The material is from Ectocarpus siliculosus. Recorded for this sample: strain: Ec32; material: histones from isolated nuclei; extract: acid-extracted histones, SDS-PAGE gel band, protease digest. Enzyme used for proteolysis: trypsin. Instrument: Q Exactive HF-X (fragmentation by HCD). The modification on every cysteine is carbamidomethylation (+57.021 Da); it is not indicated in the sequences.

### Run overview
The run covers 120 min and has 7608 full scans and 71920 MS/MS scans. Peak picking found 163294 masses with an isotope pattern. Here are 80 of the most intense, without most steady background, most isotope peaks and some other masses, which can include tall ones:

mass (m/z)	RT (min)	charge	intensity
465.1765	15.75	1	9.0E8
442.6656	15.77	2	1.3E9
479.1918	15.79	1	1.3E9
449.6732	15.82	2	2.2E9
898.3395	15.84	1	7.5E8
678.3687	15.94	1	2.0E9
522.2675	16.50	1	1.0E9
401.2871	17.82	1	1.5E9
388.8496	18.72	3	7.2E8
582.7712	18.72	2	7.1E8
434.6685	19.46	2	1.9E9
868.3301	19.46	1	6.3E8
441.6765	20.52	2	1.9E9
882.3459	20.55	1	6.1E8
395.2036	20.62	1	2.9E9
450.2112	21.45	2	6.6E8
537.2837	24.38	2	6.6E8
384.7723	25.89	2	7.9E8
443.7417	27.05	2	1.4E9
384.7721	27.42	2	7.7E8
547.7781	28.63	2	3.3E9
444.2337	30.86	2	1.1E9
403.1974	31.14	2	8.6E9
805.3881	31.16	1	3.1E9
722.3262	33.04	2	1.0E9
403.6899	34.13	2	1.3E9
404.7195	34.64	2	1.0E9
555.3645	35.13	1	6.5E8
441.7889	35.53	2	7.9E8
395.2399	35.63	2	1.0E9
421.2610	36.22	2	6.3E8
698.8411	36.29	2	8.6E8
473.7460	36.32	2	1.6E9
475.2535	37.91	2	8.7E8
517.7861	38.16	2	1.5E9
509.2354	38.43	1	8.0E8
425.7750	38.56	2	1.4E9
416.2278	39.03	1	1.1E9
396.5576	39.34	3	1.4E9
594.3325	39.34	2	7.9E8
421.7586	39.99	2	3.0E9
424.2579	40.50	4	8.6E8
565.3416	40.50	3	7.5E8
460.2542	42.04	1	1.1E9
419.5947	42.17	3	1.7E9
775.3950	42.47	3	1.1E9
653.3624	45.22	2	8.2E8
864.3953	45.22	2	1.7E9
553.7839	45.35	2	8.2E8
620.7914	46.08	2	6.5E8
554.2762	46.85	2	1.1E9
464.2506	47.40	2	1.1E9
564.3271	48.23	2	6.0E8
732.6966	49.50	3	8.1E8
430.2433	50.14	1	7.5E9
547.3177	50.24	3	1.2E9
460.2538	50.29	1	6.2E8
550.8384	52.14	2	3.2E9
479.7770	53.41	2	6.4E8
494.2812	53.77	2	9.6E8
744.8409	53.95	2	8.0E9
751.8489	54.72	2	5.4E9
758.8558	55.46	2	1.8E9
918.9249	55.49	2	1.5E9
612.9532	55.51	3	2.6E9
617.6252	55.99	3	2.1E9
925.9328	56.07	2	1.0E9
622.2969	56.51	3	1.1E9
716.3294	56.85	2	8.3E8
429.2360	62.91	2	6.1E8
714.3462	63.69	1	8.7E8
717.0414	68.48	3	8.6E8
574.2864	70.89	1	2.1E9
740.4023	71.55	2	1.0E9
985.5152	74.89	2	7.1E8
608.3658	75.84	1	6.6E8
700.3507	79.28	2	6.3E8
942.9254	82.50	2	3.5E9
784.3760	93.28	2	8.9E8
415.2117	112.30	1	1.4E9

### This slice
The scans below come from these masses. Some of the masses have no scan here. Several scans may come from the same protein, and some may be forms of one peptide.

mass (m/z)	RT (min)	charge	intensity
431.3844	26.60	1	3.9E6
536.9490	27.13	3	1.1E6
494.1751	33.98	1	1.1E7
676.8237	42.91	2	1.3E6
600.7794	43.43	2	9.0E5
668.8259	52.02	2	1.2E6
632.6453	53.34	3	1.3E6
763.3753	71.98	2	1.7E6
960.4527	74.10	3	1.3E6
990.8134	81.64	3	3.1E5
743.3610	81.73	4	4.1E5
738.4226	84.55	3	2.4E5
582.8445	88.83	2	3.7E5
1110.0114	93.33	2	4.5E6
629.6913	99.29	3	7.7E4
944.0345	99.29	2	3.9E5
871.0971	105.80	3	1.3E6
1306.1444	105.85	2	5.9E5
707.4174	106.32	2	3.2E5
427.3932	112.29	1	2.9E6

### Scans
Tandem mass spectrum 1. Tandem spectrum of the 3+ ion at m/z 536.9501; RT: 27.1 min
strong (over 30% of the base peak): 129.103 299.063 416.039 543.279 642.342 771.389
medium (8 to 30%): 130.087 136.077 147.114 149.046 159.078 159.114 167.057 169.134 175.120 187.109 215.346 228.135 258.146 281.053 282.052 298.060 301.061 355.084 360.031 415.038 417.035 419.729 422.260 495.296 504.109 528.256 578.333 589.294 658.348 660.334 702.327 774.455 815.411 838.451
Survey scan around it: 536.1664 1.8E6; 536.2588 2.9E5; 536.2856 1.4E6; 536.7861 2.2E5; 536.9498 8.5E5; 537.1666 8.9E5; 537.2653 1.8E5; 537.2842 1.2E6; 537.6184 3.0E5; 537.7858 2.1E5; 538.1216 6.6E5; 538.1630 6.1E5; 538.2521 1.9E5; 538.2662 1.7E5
Peptide call: KGEEVVEPVM[Oxidation]GYKK - 90%
Protein: thioredoxin-dependent peroxiredoxin (PRX2, D7G6K3)
Annotated peaks:
y1-18	129.103
y1-17	130.087
imm Y	136.077
y1	147.114
y7^2	419.729
y4	495.296
b5	543.279
y5-64	578.333
b6	642.342
b7	771.389
y7-64	774.455
y7	838.451

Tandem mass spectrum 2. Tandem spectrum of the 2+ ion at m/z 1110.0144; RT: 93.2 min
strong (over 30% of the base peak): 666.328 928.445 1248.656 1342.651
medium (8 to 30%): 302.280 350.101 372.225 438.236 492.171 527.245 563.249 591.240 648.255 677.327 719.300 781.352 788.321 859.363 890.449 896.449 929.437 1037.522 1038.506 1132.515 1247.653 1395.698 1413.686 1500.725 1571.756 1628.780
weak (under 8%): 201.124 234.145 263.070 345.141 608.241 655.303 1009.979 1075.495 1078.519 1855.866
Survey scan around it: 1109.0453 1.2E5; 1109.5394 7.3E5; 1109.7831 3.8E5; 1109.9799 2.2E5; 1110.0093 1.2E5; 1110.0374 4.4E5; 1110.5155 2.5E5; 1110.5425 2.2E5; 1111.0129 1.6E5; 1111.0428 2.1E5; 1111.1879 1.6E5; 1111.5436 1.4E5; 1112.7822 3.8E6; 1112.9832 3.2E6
Peptide call: no peptide assigned

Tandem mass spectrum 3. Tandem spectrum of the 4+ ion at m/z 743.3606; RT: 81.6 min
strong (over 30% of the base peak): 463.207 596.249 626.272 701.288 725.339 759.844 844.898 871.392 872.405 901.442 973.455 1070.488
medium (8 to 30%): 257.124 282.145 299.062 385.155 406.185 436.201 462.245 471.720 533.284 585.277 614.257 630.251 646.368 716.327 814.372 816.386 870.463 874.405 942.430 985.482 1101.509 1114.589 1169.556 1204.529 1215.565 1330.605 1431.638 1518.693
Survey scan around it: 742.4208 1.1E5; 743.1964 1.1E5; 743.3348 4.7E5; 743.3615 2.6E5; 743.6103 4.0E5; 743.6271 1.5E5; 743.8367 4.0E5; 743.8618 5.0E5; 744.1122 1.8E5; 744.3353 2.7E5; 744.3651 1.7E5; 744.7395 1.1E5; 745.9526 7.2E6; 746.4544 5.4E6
Peptide call: HSEFEALGAQVLGISTDTEDSHLAWTR - 99%
Protein: thioredoxin-dependent peroxiredoxin (PRX2, D7G6K3)
Annotated peaks:
internal GAQ	257.124
b8^2	436.201
y3	462.245
b9^2	471.720
y4	533.284
b11^2	585.277
b5	630.251
y5	646.368
b6	701.288
y12^2	716.327
y13^2	759.844
b7	814.372
y14^2	816.386
y15^2	844.898
y7	870.463
b8	871.392
y16^2	901.442
b9	942.430
y8	985.482
b10	1070.488
b11	1169.556
y10	1215.565
y11	1330.605
y12	1431.638
y13	1518.693

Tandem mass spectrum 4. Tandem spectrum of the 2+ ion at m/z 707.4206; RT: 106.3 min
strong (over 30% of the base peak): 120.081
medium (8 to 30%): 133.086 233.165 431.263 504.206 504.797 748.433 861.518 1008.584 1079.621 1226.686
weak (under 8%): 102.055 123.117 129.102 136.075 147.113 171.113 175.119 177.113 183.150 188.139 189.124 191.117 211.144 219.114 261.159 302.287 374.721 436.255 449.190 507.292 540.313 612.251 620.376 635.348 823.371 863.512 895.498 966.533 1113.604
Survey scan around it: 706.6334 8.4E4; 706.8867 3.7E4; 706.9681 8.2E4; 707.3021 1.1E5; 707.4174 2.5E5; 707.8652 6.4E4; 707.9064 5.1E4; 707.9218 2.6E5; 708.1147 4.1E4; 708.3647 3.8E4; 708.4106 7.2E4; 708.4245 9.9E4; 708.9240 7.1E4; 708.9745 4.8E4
Peptide call: unassigned

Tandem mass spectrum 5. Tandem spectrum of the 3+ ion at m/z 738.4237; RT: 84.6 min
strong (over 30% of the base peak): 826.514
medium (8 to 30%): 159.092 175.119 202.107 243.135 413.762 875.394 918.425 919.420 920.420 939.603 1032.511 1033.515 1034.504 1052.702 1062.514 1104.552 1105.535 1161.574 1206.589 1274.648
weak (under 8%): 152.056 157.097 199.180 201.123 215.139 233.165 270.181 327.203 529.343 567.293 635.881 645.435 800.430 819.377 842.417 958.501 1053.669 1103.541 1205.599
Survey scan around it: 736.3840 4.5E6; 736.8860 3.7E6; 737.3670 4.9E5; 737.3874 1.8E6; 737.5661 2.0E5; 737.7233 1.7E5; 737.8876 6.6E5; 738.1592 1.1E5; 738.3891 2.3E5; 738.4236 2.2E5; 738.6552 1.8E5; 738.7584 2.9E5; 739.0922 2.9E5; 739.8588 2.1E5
Peptide call: PTKEISADYGVLIPSLGIALR - 90%
Protein: thioredoxin-dependent peroxiredoxin (PRX2, D7G6K3)
Annotated peaks:
internal GV	157.097
y1	175.119
internal IS	201.123
internal EI-28	215.139
internal EI	243.135
internal GVL	270.181
b3	327.203
y8^2	413.762
y5	529.343
y8	826.514
b8	842.417
y9	939.603
y10	1052.702
b10	1062.514
b11	1161.574
b12	1274.648

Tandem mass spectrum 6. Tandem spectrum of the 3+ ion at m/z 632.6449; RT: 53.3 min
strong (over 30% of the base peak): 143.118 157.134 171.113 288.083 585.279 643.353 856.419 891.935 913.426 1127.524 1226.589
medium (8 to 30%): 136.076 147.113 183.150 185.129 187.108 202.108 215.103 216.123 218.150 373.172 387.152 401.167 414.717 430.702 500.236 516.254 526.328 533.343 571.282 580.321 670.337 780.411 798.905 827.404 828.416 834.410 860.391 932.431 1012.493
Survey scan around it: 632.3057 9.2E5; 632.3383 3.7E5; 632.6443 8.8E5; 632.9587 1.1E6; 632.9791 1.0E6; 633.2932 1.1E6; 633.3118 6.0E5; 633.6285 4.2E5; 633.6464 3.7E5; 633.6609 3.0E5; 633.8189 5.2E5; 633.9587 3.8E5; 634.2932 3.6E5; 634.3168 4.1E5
Peptide call: AVVDGDIVDVSTDDYKGK - 90%
Protein: thioredoxin-dependent peroxiredoxin (PRX2, D7G6K3)
Annotated peaks:
imm Y	136.076
a2	143.118
y1	147.113
b2	171.113
y2-17	187.108
internal DGD	288.083
internal VDGD	387.152
internal DGDI	401.167
b7	670.337
y8	913.426
y9	1012.493
y10	1127.524
y11	1226.589

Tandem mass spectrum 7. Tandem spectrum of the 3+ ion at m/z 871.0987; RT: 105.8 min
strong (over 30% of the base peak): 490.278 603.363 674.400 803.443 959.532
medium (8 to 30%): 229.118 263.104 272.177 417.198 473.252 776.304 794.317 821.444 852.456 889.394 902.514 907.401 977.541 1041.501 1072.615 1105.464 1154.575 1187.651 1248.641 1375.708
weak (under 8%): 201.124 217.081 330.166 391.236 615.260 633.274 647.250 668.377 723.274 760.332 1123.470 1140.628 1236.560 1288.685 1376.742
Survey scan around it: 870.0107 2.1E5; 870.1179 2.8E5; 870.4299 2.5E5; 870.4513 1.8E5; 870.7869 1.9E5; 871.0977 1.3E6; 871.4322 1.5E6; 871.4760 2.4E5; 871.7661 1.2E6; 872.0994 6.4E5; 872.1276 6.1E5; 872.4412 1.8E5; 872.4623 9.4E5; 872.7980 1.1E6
Peptide call: FDTTEEAISELSTDLGVEALPAFR - 99%
Protein: thioredoxin-dependent peroxiredoxin (PRX2, D7G6K3)
Annotated peaks:
internal IS	201.124
internal DT	217.081
internal DL	229.118
b2	263.104
internal ISE	330.166
internal SELS	417.198
y4-17	473.252
y4	490.278
y5	603.363
y6	674.400
b6	723.274
b7-18	776.304
b7	794.317
y7	803.443
b8-18	889.394
y8	902.514
b8	907.401
y9	959.532
y10	1072.615
b10-18	1105.464
b10	1123.470
y11	1187.651
b11	1236.560
y12	1288.685
y13	1375.708

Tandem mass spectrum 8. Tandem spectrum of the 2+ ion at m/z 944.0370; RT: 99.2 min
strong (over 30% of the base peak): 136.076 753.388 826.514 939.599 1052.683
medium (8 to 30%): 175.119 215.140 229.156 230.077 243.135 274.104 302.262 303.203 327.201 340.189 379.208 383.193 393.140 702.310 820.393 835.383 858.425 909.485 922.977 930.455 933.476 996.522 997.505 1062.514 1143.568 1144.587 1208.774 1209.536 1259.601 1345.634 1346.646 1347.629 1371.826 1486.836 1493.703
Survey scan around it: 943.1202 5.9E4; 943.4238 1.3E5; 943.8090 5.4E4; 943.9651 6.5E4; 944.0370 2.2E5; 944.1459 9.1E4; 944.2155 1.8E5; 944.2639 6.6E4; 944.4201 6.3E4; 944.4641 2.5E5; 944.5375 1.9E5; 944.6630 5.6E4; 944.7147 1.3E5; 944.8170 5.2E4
Relative to scan 5, this peptide measures about 326.19 Da lighter. Recurring here: that scan's y1, y8, y9 and y10. Moved by the same mass: that scan's b11 to 835.383 (b8 here).
Peptide call: EISADYGVLIPSLGIALR - 90%
Protein: thioredoxin-dependent peroxiredoxin (PRX2, D7G6K3)
Annotated peaks:
imm Y	136.076
y1	175.119
a2	215.140
b2	243.135
internal SAD	274.104
b4-18	383.193
y8	826.514
b8	835.383
b9-18	930.455
y9	939.599
y10	1052.683
y12	1208.774
y13	1371.826
Probably mixed in: NDYFSDFSGVYSQISR, 2+, precursor 942.92. Ions: b2 230.077, b3 393.140, y6 753.388, y8 909.485, y12 1345.634

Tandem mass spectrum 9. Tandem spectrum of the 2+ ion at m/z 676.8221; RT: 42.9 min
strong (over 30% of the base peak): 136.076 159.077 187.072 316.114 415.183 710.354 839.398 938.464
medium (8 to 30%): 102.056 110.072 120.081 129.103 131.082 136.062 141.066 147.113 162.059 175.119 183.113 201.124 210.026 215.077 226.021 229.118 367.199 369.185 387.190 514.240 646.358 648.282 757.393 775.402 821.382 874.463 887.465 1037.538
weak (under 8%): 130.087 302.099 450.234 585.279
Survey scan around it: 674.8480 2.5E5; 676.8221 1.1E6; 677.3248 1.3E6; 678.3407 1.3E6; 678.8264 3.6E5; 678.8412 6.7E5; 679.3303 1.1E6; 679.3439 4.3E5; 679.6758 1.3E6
Peptide call: GEEVVEPVM[Oxidation]GYK - 99%
Protein: thioredoxin-dependent peroxiredoxin (PRX2, D7G6K3)
Annotated peaks:
imm E	102.056
y1-18	129.103
y1-17	130.087
imm Y	136.076
y1	147.113
a2	159.077
b2	187.072
internal EV-28	201.124
internal EV	229.118
b3	316.114
y3	367.199
a4	387.190
b4	415.183
y4-64	450.234
y4	514.240
y6-64	646.358
y6	710.354
y7-64	775.402
y7-18	821.382
y7	839.398
y8-64	874.463
y8	938.464
y9	1037.538

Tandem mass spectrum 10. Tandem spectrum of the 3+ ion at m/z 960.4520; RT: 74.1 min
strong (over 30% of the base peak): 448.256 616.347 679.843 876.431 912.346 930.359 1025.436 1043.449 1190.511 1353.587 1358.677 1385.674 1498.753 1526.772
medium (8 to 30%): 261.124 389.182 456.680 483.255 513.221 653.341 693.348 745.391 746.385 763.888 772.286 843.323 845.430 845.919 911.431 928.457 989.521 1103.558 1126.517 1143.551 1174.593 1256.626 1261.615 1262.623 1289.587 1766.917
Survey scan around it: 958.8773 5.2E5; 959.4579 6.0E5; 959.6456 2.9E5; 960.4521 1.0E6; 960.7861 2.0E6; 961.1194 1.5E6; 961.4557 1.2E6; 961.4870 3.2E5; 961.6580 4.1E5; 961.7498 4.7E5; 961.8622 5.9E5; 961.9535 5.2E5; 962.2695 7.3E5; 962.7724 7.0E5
Peptide call: M[Oxidation]HTEQEASIFYPAPSANIMEPAPGFK - 98%
Protein: thioredoxin-dependent peroxiredoxin (PRX2, D7G6K3)
Annotated peaks:
internal YP	261.124
y4	448.256
b8-18^2	456.680
internal PSANI	483.255
b9-18^2	513.221
y6	616.347
y13^2	679.843
y7	745.391
y15^2	763.888
b6	772.286
b7	843.323
y16^2	845.430
y8	876.431
b8-18	912.346
b8	930.359
y9	989.521
b9-18	1025.436
b9	1043.449
y10	1103.558
b10-64	1126.517
y11	1174.593
b10	1190.511
y12	1261.615
y12 M+1	1262.623
b11-64	1289.587
b11	1353.587
y13	1358.677
y15	1526.772

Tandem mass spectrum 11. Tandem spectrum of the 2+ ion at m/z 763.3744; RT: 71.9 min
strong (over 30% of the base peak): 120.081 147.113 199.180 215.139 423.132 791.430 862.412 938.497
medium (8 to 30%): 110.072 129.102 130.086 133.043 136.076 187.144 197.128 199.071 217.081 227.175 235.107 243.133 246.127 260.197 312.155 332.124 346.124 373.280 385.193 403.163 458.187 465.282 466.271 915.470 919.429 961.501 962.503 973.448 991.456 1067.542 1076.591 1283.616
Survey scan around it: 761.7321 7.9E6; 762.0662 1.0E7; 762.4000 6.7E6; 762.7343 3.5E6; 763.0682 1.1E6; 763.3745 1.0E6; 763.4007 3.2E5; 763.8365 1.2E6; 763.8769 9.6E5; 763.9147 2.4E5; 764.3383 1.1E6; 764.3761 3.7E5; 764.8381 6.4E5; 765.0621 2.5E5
Peptide call: ELSEEFPEVTFAK - 99%
Protein: thioredoxin-dependent peroxiredoxin (PRX2, D7G6K3)
Annotated peaks:
imm F	120.081
y1-18	129.102
y1-17	130.086
y1	147.113
a2	215.139
b2	243.133
b3-18	312.155
internal SEE	346.124
y4	466.271
y7	791.430
y8	938.497
y9	1067.542
y11	1283.616

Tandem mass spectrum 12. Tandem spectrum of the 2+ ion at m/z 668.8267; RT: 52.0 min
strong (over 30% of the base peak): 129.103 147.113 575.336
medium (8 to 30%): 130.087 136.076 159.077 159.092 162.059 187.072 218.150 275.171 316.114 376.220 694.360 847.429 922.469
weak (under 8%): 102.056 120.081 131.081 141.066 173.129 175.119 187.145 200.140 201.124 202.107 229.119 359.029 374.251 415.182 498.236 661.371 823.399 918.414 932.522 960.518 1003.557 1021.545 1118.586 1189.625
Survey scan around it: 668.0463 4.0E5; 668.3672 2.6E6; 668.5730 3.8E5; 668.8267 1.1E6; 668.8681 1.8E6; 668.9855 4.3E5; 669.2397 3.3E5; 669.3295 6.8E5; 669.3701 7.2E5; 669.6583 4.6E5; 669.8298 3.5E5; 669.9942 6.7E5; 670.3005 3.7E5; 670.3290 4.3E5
Compared with scan 9, this peptide measures about 15.99 Da lighter. Shared peaks include scan 9's b2, b3, b4 and y1. Moved by the same mass: that scan's y6 to 694.360, y7 to 823.399, y8 to 922.469, y9 to 1021.545.
Peptide call: GEEVVEPVMGYK - 99%
Protein: thioredoxin-dependent peroxiredoxin (PRX2, D7G6K3)
Annotated peaks:
imm E	102.056
y1-18	129.103
y1-17	130.087
imm Y	136.076
y1	147.113
a2	159.077
b2	187.072
b3	316.114
b4	415.182
y4	498.236
y6	694.360
y7	823.399
y8	922.469
y9	1021.545
Probably mixed in: ADIRDLYITGAK, 2+, precursor 668.37. Ions: y2 218.150, y3 275.171, y4 376.220, b7 847.429, b8 960.518, b10 1118.586, b11 1189.625

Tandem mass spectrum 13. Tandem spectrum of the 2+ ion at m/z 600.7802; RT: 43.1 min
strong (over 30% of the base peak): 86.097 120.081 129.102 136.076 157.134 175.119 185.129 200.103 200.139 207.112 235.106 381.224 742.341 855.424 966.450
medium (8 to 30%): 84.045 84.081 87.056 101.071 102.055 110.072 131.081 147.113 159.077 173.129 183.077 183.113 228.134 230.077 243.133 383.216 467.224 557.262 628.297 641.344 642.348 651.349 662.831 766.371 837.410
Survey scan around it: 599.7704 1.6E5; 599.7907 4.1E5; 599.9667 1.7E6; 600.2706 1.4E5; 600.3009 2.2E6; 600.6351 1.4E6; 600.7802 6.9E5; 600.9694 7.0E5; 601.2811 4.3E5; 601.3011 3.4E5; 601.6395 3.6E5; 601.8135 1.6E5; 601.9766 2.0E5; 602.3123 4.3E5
Peptide call: YAEADALYER - 99%
Protein: Tetratricopeptide TPR_2 repeat protein (Esi_0248_0028, D7FTB3)
Annotated peaks:
imm E-18	84.045
imm L/I	86.097
imm E	102.055
imm Y	136.076
y1	175.119
a2	207.112
b2	235.106
y3	467.224
y5	651.349
y6	766.371
y7	837.410
y8	966.450

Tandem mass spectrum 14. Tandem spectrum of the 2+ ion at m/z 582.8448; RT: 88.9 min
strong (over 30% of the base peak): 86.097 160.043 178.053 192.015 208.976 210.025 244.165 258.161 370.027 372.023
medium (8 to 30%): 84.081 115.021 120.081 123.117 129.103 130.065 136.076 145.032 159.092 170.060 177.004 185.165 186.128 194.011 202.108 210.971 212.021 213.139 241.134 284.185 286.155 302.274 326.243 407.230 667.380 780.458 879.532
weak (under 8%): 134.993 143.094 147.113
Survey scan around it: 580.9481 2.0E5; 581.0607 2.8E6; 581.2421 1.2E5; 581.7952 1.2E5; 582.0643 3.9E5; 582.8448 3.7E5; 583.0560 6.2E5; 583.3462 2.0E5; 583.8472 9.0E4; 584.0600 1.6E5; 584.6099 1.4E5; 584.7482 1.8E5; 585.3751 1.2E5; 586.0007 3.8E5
Peptide call: WVVLLFYPK - 99%
Protein: thioredoxin-dependent peroxiredoxin (PRX2, D7G6K3)
Annotated peaks:
imm K-17	84.081
imm L/I	86.097
imm F	120.081
y1-18	129.103
imm Y	136.076
y1	147.113
imm W	159.092
y2	244.165
a2	258.161
b2	286.155
internal VLL	326.243
y3	407.230
y5	667.380
y6	780.458
y7	879.532

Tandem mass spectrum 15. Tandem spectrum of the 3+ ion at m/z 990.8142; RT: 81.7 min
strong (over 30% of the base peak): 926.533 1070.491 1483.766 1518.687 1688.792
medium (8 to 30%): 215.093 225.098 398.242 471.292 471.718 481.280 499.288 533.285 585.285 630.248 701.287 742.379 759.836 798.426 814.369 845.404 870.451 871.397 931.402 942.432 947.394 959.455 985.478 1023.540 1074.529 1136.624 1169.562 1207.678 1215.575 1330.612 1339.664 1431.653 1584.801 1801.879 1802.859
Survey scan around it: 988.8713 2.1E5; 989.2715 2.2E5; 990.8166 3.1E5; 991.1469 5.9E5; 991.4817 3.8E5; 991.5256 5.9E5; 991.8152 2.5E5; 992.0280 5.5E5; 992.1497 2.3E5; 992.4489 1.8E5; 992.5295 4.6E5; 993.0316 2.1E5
The same neutral mass as scan 3, in a different charge state and at about the same time. The peaks in common include that scan's y4, y7, y8, y10, y11, y12, y13 and y13^2.
Peptide call: HSEFEALGAQVLGISTDTEDSHLAWTR - 99%
Protein: thioredoxin-dependent peroxiredoxin (PRX2, D7G6K3)
Annotated peaks:
b2	225.098
internal QVLG	398.242
b9^2	471.718
y4	533.285
b11^2	585.285
b5	630.248
b6	701.287
y13^2	759.836
b7	814.369
y7	870.451
b8	871.397
b9	942.432
y8	985.478
b10	1070.491
b11	1169.562
y10	1215.575
y11	1330.612
b13	1339.664
y12	1431.653
y13	1518.687
y15	1688.792
y16	1801.879

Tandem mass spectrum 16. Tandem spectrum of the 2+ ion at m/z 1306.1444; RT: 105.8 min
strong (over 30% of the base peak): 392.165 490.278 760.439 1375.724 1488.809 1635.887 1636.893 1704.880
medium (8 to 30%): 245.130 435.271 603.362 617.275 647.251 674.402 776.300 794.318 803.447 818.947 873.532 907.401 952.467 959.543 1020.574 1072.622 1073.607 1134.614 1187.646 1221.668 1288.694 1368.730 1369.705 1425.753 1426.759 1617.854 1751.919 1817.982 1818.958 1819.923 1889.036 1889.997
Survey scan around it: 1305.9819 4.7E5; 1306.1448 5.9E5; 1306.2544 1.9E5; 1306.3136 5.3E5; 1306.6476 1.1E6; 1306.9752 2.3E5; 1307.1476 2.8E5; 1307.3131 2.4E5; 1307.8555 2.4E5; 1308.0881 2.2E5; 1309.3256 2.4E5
The same neutral mass as scan 7, at another charge and at about the same time. Recurring here: scan 7's y5, y6, y7, y9, y10, y11, y12 and y13.
Peptide call: FDTTEEAISELSTDLGVEALPAFR - 99%
Protein: thioredoxin-dependent peroxiredoxin (PRX2, D7G6K3)
Annotated peaks:
y4	490.278
y5	603.362
y6	674.402
b7-18	776.300
b7	794.318
y7	803.447
b8	907.401
y9	959.543
y10	1072.622
y11	1187.646
y12	1288.694
y13	1375.724
y14	1488.809
y15	1617.854
y16	1704.880
y17	1817.982
y18	1889.036

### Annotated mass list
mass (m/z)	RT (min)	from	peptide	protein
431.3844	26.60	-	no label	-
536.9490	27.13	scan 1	KGEEVVEPVM[Oxidation]GYKK	PRX2
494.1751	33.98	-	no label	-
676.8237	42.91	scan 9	GEEVVEPVM[Oxidation]GYK	PRX2
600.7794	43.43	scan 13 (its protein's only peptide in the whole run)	YAEADALYER	Tetratricopeptide TPR_2 repeat protein (D7FTB3) (rests on one peptide)
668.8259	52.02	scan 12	GEEVVEPVMGYK	PRX2
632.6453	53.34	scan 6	AVVDGDIVDVSTDDYKGK	PRX2
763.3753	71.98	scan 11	ELSEEFPEVTFAK	PRX2
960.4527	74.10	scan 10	M[Oxidation]HTEQEASIFYPAPSANIMEPAPGFK	PRX2
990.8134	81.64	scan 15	HSEFEALGAQVLGISTDTEDSHLAWTR	PRX2
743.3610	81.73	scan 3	HSEFEALGAQVLGISTDTEDSHLAWTR	PRX2
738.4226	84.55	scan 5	PTKEISADYGVLIPSLGIALR	PRX2
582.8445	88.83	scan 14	WVVLLFYPK	PRX2
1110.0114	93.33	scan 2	no label	-
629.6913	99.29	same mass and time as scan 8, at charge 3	EISADYGVLIPSLGIALR	PRX2
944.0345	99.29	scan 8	EISADYGVLIPSLGIALR	PRX2
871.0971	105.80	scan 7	FDTTEEAISELSTDLGVEALPAFR	PRX2
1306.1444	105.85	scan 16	FDTTEEAISELSTDLGVEALPAFR	PRX2
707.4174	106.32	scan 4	no label	-
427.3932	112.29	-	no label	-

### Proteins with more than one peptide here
- Scans 1, 3, 5, 6, 7, 8, 9, 10, 11, 12, 14, 15 and 16: 10 peptides of thioredoxin-dependent peroxiredoxin (PRX2, D7G6K3). These scans cover residues 59-84, 87-113, 130-156, 175-195, 319-355 and 359-372 of its 386 residues.